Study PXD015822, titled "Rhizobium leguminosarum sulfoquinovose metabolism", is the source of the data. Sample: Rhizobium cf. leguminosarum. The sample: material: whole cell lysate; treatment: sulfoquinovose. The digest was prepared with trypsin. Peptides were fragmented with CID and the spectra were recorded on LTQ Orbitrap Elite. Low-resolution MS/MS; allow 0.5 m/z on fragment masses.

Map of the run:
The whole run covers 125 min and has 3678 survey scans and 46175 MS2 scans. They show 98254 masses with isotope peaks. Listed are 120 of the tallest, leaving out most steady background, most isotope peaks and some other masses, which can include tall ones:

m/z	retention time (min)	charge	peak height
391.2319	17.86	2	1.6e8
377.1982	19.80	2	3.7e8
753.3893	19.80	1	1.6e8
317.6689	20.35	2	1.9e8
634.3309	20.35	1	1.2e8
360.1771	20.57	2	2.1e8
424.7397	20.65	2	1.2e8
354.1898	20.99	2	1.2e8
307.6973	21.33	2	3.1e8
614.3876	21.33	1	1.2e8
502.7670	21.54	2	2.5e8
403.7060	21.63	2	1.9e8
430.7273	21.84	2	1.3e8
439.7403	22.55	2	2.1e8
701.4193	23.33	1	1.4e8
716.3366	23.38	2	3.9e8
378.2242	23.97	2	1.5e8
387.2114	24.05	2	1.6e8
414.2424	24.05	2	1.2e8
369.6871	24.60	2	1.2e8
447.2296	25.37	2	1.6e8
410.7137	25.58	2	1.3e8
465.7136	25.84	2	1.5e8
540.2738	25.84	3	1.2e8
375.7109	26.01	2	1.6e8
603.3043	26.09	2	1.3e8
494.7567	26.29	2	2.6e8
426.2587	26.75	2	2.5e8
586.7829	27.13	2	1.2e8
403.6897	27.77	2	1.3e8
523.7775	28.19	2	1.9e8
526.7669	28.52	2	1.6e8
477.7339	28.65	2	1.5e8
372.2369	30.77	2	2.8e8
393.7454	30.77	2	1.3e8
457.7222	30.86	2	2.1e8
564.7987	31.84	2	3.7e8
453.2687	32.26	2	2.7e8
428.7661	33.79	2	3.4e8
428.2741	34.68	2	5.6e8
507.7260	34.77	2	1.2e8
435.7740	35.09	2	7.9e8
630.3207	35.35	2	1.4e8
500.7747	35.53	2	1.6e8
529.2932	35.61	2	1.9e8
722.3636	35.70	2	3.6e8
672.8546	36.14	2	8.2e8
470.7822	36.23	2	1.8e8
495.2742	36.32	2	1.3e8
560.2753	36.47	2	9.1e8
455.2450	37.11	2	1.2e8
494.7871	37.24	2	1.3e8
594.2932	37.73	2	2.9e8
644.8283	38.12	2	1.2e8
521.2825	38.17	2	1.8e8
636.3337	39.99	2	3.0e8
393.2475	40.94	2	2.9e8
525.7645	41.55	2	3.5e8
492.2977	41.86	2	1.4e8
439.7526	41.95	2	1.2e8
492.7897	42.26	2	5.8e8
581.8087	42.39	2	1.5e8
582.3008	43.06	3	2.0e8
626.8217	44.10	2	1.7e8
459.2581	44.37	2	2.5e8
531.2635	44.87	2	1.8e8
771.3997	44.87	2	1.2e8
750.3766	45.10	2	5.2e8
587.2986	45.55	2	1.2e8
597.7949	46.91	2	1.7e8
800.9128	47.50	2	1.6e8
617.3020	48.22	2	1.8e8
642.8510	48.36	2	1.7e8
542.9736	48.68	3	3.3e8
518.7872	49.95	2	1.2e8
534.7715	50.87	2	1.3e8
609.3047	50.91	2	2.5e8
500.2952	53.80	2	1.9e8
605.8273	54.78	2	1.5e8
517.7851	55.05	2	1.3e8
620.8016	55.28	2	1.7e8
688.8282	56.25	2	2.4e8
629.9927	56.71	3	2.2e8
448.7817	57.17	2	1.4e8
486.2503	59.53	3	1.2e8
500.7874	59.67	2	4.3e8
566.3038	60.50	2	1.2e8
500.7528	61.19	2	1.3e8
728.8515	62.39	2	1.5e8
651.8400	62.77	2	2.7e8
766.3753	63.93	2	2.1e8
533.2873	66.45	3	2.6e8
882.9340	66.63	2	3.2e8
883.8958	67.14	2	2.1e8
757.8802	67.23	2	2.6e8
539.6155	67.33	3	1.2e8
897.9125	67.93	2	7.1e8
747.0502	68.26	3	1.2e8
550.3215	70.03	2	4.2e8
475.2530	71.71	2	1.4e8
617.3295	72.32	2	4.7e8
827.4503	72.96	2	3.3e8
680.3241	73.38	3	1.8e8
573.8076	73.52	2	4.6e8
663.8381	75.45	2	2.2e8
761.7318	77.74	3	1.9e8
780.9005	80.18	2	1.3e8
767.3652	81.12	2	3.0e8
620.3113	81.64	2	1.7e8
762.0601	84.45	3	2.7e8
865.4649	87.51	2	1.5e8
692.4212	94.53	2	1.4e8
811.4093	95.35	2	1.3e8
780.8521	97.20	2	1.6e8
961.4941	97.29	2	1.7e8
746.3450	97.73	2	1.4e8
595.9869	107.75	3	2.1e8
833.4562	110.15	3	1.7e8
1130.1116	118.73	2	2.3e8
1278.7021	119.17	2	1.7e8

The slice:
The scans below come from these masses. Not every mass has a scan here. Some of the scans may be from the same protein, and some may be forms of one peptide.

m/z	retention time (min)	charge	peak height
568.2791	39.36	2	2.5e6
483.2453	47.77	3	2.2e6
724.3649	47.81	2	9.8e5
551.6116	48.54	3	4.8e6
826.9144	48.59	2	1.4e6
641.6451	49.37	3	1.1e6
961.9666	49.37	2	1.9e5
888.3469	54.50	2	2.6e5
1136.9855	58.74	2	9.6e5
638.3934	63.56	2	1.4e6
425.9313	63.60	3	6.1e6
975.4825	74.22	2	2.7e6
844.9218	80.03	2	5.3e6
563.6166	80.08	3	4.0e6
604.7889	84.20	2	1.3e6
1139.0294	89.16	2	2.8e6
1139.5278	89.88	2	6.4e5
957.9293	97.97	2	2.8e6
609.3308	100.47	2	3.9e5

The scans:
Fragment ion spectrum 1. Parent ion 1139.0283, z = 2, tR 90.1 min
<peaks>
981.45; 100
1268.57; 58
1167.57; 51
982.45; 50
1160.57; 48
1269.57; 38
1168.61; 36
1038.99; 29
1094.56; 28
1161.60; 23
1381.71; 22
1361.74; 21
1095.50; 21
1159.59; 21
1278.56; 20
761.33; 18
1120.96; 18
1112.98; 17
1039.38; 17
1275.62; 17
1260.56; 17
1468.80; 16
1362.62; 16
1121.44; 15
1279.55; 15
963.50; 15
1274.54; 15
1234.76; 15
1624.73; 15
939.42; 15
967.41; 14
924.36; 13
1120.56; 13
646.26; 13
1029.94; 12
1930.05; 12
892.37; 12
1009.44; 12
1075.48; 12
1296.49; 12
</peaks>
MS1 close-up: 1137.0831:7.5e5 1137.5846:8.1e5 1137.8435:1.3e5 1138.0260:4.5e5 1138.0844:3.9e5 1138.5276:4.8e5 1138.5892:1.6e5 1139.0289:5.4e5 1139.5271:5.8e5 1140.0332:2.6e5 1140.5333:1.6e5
Fragment assignments: 646.26 y6 | 761.33 y7 | 924.36 y8 | 981.45 y9 | 1167.57 y10 | 1268.57 y11 | 1381.71 y12 | 1468.80 y13 | 1038.99 y18²⁺ | 1009.44 b9 | 1296.49 b11 | 963.50 y9-H2O | 1029.94 y18-H2O²⁺ | 1278.56 b11-H2O | 982.45 y9 iso1 | 1168.61 y10 iso1 | 1269.57 y11 iso1 | 1279.55 b11-H2O iso1
Candidate peptides:
* TVLC(+57.02)YGDSLTWGYDAETIGR: 99%
Protein: Arylesterase (A4A59_03225, A0A154IDD6, Rhizobium leguminosarum)

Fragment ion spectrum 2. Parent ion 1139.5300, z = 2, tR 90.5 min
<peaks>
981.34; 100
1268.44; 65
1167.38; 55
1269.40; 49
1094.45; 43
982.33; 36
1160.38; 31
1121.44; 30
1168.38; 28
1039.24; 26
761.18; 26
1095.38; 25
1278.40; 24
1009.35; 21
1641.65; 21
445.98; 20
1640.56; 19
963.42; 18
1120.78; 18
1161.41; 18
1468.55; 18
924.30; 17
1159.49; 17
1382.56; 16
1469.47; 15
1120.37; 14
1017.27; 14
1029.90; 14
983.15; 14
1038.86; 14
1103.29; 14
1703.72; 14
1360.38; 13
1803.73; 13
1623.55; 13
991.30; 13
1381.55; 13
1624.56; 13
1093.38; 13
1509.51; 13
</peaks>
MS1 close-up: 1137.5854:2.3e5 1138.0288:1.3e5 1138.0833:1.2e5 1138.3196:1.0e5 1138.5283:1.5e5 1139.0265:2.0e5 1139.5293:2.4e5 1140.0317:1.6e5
Fragment assignments: 761.18 y7 | 924.30 y8 | 981.34 y9 | 1167.38 y10 | 1268.44 y11 | 1381.55 y12 | 1468.55 y13 | 1640.56 y15 | 1803.73 y16 | 1038.86 y18²⁺ | 1009.35 b9 | 1623.55 y15-NH3 | 1029.90 y18-H2O²⁺ | 991.30 b9-H2O | 1278.40 b11-H2O | 445.98 y4 or a4 | 982.33 y9 iso1 | 1168.38 y10 iso1 | 1269.40 y11 iso1 | 1469.47 y13 iso1 | 1624.56 y15-NH3 iso1 | 1641.65 y15 iso1
Candidate peptides:
* TVLC(+57.02)YGDSLTWGYDAETIGR with an M+1 precursor: 99%
Protein: Arylesterase (A4A59_03225, A0A154IDD6, Rhizobium leguminosarum)

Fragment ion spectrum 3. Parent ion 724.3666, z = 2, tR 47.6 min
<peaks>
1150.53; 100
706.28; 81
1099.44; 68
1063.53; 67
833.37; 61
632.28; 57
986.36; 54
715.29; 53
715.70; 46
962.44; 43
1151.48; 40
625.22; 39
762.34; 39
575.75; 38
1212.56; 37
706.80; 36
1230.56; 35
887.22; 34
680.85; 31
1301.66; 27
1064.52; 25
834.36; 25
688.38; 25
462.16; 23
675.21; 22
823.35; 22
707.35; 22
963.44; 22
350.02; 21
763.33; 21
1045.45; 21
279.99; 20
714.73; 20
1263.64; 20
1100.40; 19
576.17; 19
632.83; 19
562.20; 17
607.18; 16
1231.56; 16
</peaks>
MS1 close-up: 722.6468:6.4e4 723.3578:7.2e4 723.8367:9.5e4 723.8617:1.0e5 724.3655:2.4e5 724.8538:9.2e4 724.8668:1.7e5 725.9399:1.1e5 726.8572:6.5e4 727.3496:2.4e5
Fragment assignments: 462.16 y4 | 625.22 y5 | 762.34 y6 | 833.37 y7 | 962.44 y8 | 1063.53 y9 | 1150.53 y10 | 575.75 y10²⁺ | 1263.64 y11 | 632.28 y11²⁺ | 680.85 y12²⁺ | 823.35 b8 | 986.36 b9 | 1099.44 b10 | 1230.56 b11 | 1301.66 b12 | 607.18 y5-H2O | 1045.45 y9-H2O | 279.99 b3-H2O | 1212.56 b11-H2O | 715.29 prec-H2O²⁺ | 763.33 y6 iso1 | 834.36 y7 iso1 | 963.44 y8 iso1 | 1064.52 y9 iso1 | 1100.40 b10 iso1 | 1151.48 y10 iso1 | 1231.56 b11 iso1
Candidate peptides:
* SPLSTEAHYLMAK: 99%
Protein: Acetyltransferase (A4A59_06485, A0A154ISK3, Rhizobium leguminosarum)

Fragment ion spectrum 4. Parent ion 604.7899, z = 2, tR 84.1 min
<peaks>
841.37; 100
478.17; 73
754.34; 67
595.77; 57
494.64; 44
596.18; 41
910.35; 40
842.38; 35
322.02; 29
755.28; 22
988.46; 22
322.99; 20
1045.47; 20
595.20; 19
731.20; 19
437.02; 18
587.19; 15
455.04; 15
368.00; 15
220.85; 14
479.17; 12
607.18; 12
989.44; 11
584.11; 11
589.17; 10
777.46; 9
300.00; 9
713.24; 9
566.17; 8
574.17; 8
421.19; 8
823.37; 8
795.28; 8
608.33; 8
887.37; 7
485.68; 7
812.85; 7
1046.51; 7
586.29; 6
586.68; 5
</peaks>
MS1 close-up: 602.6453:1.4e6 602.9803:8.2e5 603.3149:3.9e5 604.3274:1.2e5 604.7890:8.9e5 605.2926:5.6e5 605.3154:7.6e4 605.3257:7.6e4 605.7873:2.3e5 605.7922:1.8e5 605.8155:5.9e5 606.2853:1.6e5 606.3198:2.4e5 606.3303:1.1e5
Fragment assignments: 322.02 y2 | 421.19 y3 | 478.17 y4 | 607.18 y5 | 754.34 y6 | 841.37 y7 | 988.46 y8 | 494.64 y8²⁺ | 1045.47 y9 | 220.85 b2 | 368.00 b3 | 455.04 b4 | 731.20 b6 | 887.37 b8 | 589.17 y5-H2O | 823.37 y7-H2O | 485.68 y8-H2O²⁺ | 437.02 b4-H2O | 584.11 b5-H2O | 713.24 b6-H2O | 574.17 a5 | 595.77 prec-H2O²⁺ | 479.17 y4 iso1 | 755.28 y6 iso1 | 842.38 y7 iso1 | 989.44 y8 iso1 | 1046.51 y9 iso1
Candidate peptides:
* YGFSFEGVFR: 99%
Protein: Acetyltransferase (A4A59_06485, A0A154ISK3, Rhizobium leguminosarum)

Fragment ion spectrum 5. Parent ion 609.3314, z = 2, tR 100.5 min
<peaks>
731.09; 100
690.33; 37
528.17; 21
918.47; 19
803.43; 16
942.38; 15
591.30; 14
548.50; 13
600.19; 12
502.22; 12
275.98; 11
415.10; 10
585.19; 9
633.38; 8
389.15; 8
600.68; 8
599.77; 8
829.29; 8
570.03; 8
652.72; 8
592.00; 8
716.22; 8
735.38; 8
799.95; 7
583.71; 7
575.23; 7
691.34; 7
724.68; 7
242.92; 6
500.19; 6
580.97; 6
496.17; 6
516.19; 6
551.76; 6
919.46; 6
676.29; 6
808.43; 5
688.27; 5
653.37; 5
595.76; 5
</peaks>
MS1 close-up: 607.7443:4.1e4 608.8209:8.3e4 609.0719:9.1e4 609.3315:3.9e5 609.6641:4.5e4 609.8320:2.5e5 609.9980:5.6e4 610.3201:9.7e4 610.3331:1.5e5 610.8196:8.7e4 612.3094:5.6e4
Fragment assignments: 275.98 y2 | 389.15 y3 | 502.22 y4 | 633.38 y5 | 690.33 y6 | 803.43 y7 | 918.47 y8 | 516.19 y9²⁺ | 551.76 y10²⁺ | 415.10 b4 | 528.17 b5 | 585.19 b6 | 716.22 b7 | 829.29 b8 | 942.38 b9 | 500.19 a5 | 688.27 a7 | 600.19 prec-H2O²⁺ | 691.34 y6 iso1 | 919.46 y8 iso1
Candidate peptides:
* DAIDLGMLLTR: 50%
* DALDLGMLLTR: 50%
Protein: Nucleotidyl transferase AbiEii/AbiGii toxin family protein (BMW22_14155, A0A1L3ZAJ7, Rhizobium leguminosarum)

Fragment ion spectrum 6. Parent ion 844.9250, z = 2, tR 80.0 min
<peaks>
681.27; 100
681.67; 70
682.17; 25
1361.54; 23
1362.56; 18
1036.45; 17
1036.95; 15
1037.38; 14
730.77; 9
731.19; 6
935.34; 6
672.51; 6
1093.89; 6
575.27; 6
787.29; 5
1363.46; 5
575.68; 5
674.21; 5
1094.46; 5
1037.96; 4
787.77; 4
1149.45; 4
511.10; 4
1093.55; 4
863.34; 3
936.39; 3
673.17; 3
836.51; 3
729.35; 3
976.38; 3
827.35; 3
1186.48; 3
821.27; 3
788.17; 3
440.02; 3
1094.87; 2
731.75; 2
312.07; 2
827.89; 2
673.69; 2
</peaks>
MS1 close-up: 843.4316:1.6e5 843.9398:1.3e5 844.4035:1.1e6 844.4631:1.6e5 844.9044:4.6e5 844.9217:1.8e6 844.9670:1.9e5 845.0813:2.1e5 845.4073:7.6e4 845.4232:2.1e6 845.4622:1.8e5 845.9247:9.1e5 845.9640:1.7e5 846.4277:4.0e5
Fragment assignments: 312.07 y2 | 440.02 y3 | 511.10 y4 | 674.21 y5 | 821.27 y6 | 935.34 y7 | 1036.45 y8 | 1149.45 y9 | 575.27 y9²⁺ | 1361.54 y11 | 681.27 y11²⁺ | 730.77 y12²⁺ | 787.29 y13²⁺ | 936.39 y7 iso1 | 1362.56 y11 iso1
Candidate peptides:
* DLVPDLTNFYAQHR: 99%
Protein: Succinate dehydrogenase iron-sulfur subunit (GGE66_004763, A0A7X0DWU6, Rhizobium leguminosarum)

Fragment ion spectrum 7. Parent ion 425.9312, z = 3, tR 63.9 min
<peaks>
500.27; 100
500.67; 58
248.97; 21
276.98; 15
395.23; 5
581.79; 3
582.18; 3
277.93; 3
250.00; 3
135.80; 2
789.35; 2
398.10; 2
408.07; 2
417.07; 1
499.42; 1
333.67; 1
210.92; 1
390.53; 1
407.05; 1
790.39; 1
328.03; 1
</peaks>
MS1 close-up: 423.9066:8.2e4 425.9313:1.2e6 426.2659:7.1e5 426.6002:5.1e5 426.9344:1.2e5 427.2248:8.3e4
Fragment assignments: 789.35 y7 | 395.23 y7²⁺ | 500.27 y9²⁺ | 581.79 y10²⁺ | 276.98 b2 | 248.97 a2 | 790.39 y7 iso1
Candidate peptides:
* IYPLPHLPVVK: 90%
Protein: Succinate dehydrogenase iron-sulfur subunit (GGE66_004763, A0A7X0DWU6, Rhizobium leguminosarum)

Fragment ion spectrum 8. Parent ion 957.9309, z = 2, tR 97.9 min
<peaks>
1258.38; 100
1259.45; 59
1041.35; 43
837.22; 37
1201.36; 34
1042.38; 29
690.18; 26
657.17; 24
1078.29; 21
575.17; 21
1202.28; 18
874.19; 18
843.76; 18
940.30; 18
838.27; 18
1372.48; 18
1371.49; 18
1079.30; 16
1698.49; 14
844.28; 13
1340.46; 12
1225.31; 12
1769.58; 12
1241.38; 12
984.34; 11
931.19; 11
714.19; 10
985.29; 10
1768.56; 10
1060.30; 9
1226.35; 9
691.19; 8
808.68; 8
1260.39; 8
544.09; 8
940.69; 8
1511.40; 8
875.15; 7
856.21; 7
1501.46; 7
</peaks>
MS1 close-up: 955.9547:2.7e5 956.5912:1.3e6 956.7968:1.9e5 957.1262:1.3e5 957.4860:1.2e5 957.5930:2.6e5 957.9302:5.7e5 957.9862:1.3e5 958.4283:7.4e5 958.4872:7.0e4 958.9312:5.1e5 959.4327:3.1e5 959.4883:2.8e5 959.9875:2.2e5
Fragment assignments: 575.17 y6 | 690.18 y7 | 837.22 y8 | 984.34 y9 | 1041.35 y10 | 1201.36 y11 | 1258.38 y12 | 1371.49 y13 | 808.68 y15²⁺ | 843.76 y16²⁺ | 544.09 b5 | 657.17 b6 | 714.19 b7 | 874.19 b8 | 931.19 b9 | 1078.29 b10 | 1225.31 b11 | 1340.46 b12 | 1511.40 b14 | 1768.56 b17 | 1241.38 y12-NH3 | 856.21 b8-H2O | 1060.30 b10-H2O | 691.19 y7 iso1 | 838.27 y8 iso1 | 875.15 b8 iso1 | 1042.38 y10 iso1 | 1079.30 b10 iso1 | 1202.28 y11 iso1 | 1226.35 b11 iso1 | 1259.45 y12 iso1 | 1372.48 y13 iso1 | 1769.58 b17 iso1
Candidate peptides:
* DLADELGC(+57.02)GFFDGNSVAK: 99%
Protein: Arylesterase (A4A59_03225, A0A154IDD6, Rhizobium leguminosarum)

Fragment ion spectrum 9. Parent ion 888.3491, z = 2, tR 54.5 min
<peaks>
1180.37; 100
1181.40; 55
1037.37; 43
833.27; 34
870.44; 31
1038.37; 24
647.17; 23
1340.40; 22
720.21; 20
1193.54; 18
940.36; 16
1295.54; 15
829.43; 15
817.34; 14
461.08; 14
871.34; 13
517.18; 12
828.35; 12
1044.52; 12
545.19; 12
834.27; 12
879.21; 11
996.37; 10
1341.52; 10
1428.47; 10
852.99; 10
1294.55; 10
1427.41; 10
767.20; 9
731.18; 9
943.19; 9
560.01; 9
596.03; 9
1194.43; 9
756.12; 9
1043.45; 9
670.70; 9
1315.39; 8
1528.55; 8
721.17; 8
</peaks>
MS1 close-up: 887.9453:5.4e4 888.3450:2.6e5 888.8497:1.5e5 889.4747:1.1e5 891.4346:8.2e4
Fragment assignments: 461.08 y4 | 647.17 y5 | 833.27 y6 | 996.37 y7 | 1180.37 y9 | 1340.40 y10 | 670.70 y10²⁺ | 1427.41 y11 | 1528.55 y12 | 596.03 b5 | 943.19 b8 | 1315.39 b10 | 879.21 prec-H2O²⁺ | 834.27 y6 iso1 | 1181.40 y9 iso1 | 1341.52 y10 iso1 | 1428.47 y11 iso1
Candidate peptides:
* C(+57.02)STSC(+57.02)PSYWWNGDR: 99%
Protein: Succinate dehydrogenase iron-sulfur subunit (GGE66_004763, A0A7X0DWU6, Rhizobium leguminosarum)

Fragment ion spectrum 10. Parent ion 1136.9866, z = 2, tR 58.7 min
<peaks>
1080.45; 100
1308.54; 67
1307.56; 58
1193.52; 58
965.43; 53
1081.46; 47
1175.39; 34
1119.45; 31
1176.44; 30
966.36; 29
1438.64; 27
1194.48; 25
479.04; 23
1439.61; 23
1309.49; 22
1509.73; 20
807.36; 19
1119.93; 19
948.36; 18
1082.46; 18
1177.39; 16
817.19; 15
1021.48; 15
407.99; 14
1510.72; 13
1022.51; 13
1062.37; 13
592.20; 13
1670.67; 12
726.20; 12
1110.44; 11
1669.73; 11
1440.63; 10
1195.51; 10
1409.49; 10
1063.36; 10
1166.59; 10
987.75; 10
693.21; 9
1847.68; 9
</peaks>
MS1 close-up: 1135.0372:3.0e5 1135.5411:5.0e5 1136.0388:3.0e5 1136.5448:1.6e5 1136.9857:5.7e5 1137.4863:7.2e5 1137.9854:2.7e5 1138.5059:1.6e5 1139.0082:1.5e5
Fragment assignments: 592.20 y5 | 693.21 y6 | 807.36 y7 | 965.43 y9 | 1080.45 y10 | 1193.52 y11 | 1307.56 y12 | 1438.64 y13 | 1509.73 y14 | 1669.73 y15 | 966.36 b9 | 1308.54 b12 | 817.19 b8-H2O | 1062.37 b10-H2O | 1175.39 b11-H2O | 1847.68 b18-H2O | 948.36 y9-NH3 or b9-H2O | 1081.46 y10 iso1 | 1194.48 y11 iso1 | 1309.49 b12 iso1 | 1439.61 y13 iso1 | 1510.72 y14 iso1 | 1670.67 y15 iso1
Candidate peptides:
* EGIC(+57.02)GSC(+57.02)AMNIDGTNTLAC(+57.02)TK: 99%
Protein: Succinate dehydrogenase iron-sulfur subunit (GGE66_004763, A0A7X0DWU6, Rhizobium leguminosarum)

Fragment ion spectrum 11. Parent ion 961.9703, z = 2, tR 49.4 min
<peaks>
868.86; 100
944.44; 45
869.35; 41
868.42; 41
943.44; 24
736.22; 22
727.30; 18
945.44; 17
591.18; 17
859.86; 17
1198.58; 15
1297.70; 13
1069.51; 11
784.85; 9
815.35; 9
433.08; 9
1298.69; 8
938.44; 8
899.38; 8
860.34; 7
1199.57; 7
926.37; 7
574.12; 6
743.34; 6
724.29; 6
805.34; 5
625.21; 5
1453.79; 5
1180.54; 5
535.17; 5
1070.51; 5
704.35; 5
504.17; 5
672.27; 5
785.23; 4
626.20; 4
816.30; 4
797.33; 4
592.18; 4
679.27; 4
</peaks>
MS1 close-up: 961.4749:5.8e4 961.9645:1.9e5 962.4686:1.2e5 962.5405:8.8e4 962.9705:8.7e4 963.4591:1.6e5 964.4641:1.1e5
Fragment assignments: 535.17 y5 | 672.27 y6 | 743.34 y7 | 899.38 y9 | 1069.51 y11 | 1198.58 y12 | 1297.70 y13 | 1453.79 y15 | 727.30 y15²⁺ | 784.85 y16²⁺ | 868.86 y18²⁺ | 926.37 y19²⁺ | 938.44 y10-H2O | 859.86 y18-H2O²⁺ | 1070.51 y11 iso1 | 1199.57 y12 iso1 | 1298.69 y13 iso1
Candidate peptides:
* ADPAN(+0.98)GVVEIGGVAHGAEMK: 85%
* ADPANGVVEIGGVAHGAEMK with an M+1 precursor: 5%
Protein: Acetyltransferase (A4A59_06485, A0A154ISK3, Rhizobium leguminosarum)

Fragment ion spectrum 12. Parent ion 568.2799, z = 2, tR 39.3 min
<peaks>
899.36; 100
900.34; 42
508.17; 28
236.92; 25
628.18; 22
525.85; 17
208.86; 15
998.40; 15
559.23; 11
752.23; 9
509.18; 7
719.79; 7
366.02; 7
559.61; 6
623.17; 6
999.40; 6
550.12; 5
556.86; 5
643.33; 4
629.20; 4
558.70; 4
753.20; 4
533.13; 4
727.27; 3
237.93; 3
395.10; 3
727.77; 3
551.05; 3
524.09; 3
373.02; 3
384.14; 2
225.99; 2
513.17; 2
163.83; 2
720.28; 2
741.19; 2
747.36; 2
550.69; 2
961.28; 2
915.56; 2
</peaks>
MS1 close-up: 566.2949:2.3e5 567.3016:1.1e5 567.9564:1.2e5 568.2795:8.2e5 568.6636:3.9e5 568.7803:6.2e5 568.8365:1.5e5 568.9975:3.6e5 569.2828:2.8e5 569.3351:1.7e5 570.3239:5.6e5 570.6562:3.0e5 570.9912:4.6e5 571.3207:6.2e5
Fragment assignments: 395.10 y3 | 508.17 y4 | 623.17 y5 | 752.23 y6 | 899.36 y7 | 998.40 y8 | 236.92 b2 | 384.14 b3 | 513.17 b4 | 628.18 b5 | 741.19 b6 | 961.28 b8 | 366.02 b3-H2O | 559.23 prec-H2O²⁺ | 509.18 y4 iso1 | 629.20 b5 iso1 | 753.20 y6 iso1 | 900.34 y7 iso1 | 999.40 y8 iso1
Candidate peptides:
* HVFEDLGYR: 99%
Protein: Acetyltransferase (A4A59_06485, A0A154ISK3, Rhizobium leguminosarum)

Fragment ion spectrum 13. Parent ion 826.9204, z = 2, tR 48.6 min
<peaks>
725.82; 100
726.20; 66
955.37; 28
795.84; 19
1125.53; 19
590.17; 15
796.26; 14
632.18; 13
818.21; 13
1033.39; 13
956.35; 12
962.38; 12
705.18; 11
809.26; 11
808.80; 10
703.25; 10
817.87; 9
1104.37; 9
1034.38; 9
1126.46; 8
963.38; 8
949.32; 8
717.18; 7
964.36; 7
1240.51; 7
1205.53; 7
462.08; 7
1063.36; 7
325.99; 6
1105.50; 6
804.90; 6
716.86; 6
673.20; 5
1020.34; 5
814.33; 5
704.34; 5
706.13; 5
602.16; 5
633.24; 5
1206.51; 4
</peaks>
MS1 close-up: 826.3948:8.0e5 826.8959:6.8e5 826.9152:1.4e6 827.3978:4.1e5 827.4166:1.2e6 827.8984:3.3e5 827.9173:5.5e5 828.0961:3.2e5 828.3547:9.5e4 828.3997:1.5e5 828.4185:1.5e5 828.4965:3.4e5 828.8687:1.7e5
Fragment assignments: 590.17 y5 | 705.18 y6 | 955.37 y8 | 1125.53 y10 | 1240.51 y11 | 725.82 y13²⁺ | 1063.36 b10 | 632.18 b12²⁺ | 716.86 y13-H2O²⁺ | 817.87 prec-H2O²⁺ | 706.13 y6 iso1 | 956.35 y8 iso1 | 1126.46 y10 iso1
Candidate peptides:
* TTPIDGIHLDAENTR: 90%
Protein: Arylesterase (A4A59_03225, A0A154IDD6, Rhizobium leguminosarum)

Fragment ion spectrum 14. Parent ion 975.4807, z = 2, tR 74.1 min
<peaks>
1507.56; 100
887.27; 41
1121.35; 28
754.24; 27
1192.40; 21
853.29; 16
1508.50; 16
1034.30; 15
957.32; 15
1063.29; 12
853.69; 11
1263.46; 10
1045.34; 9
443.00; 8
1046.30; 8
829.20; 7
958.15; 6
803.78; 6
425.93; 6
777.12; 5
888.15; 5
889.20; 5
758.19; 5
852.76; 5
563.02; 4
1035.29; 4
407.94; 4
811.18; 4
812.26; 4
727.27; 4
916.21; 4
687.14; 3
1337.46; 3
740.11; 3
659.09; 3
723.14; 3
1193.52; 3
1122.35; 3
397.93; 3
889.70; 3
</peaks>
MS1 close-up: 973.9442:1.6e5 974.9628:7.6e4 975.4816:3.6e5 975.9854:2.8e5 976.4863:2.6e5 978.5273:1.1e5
Fragment assignments: 563.02 y5 | 887.27 y9 | 1034.30 y10 | 1121.35 y11 | 1192.40 y12 | 1263.46 y13 | 1507.56 y15 | 754.24 y15²⁺ | 803.78 y16²⁺ | 443.00 b5 | 687.14 b7 | 758.19 b8 | 829.20 b9 | 916.21 b10 | 1063.29 b11 | 425.93 b5-NH3 | 740.11 b8-H2O | 811.18 b9-H2O | 1045.34 b11-H2O | 888.15 y9 iso1 | 1035.29 y10 iso1 | 1122.35 y11 iso1 | 1193.52 y12 iso1 | 1508.50 y15 iso1
Candidate peptides:
* ATGNVPFAASFPGGIEESAK: 90%
Protein: Arylesterase (A4A59_03225, A0A154IDD6, Rhizobium leguminosarum)

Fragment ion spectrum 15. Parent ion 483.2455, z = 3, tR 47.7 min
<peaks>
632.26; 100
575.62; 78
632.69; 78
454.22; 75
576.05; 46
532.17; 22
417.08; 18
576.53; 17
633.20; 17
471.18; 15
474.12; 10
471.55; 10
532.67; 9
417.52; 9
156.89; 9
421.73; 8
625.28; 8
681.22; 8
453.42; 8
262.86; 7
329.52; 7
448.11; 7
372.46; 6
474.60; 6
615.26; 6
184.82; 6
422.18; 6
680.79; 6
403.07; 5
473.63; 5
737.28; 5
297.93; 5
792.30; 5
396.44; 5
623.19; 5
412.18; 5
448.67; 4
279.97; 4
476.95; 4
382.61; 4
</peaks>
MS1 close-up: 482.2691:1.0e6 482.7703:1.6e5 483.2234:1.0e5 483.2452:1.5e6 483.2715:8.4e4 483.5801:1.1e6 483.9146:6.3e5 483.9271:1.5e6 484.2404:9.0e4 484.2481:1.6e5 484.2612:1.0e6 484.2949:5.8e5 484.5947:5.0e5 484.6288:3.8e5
The same neutral mass as scan 3, at another charge and at about the same time. The peaks in common include scan 3's y5, y10²⁺, y11²⁺ and y12²⁺.
Fragment assignments: 625.28 y5 | 417.08 y7²⁺ | 532.17 y9²⁺ | 575.62 y10²⁺ | 632.26 y11²⁺ | 680.79 y12²⁺ | 454.22 y12³⁺ | 615.26 b6 | 412.18 b8²⁺
Candidate peptides:
* SPLSTEAHYLMAK: 99%
Protein: Acetyltransferase (A4A59_06485, A0A154ISK3, Rhizobium leguminosarum)

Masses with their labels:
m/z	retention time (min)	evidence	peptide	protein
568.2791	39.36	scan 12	HVFEDLGYR	Acetyltransferase (A0A154ISK3)
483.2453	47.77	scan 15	SPLSTEAHYLMAK	Acetyltransferase (A0A154ISK3)
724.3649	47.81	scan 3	SPLSTEAHYLMAK	Acetyltransferase (A0A154ISK3)
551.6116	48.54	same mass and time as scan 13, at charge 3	TTPIDGIHLDAENTR	Arylesterase (A0A154IDD6)
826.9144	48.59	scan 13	TTPIDGIHLDAENTR	Arylesterase (A0A154IDD6)
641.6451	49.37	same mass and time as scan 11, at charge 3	ADPAN(+0.98)GVVEIGGVAHGAEMK	Acetyltransferase (A0A154ISK3)
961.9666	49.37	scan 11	ADPAN(+0.98)GVVEIGGVAHGAEMK	Acetyltransferase (A0A154ISK3)
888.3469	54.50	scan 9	C(+57.02)STSC(+57.02)PSYWWNGDR	Succinate dehydrogenase iron-sulfur subunit (A0A7X0DWU6)
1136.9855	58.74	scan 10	EGIC(+57.02)GSC(+57.02)AMNIDGTNTLAC(+57.02)TK	Succinate dehydrogenase iron-sulfur subunit (A0A7X0DWU6)
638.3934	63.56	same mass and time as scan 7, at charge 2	IYPLPHLPVVK	Succinate dehydrogenase iron-sulfur subunit (A0A7X0DWU6)
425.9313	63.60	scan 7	IYPLPHLPVVK	Succinate dehydrogenase iron-sulfur subunit (A0A7X0DWU6)
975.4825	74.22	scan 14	ATGNVPFAASFPGGIEESAK	Arylesterase (A0A154IDD6)
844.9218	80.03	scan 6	DLVPDLTNFYAQHR	Succinate dehydrogenase iron-sulfur subunit (A0A7X0DWU6)
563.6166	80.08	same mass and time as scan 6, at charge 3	DLVPDLTNFYAQHR	Succinate dehydrogenase iron-sulfur subunit (A0A7X0DWU6)
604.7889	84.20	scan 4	YGFSFEGVFR	Acetyltransferase (A0A154ISK3)
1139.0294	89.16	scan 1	TVLC(+57.02)YGDSLTWGYDAETIGR	Arylesterase (A0A154IDD6)
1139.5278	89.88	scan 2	TVLC(+57.02)YGDSLTWGYDAETIGR with an M+1 precursor	Arylesterase (A0A154IDD6)
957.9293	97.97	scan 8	DLADELGC(+57.02)GFFDGNSVAK	Arylesterase (A0A154IDD6)
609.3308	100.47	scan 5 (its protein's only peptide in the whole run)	DAIDLGMLLTR (I or L uncertain)	Nucleotidyl transferase AbiEii/AbiGii toxin family protein (A0A1L3ZAJ7) (rests on one peptide)

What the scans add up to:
- Scans 1, 2, 8, 13 and 14: 4 peptides of Arylesterase (A4A59_03225, A0A154IDD6, Rhizobium leguminosarum). These scans cover residues 4-23, 139-158 and 165-197 of its 213 residues.
- Scans 3, 4, 11, 12 and 15: 4 peptides of Acetyltransferase (A4A59_06485, A0A154ISK3, Rhizobium leguminosarum). These scans cover residues 99-118, 120-141 and 161-170 of its 231 residues.
- Scans 6, 7, 9 and 10: 4 peptides of Succinate dehydrogenase iron-sulfur subunit (GGE66_004763, A0A7X0DWU6, Rhizobium leguminosarum). These scans cover residues 82-102, 113-137 and 176-189 of its 259 residues.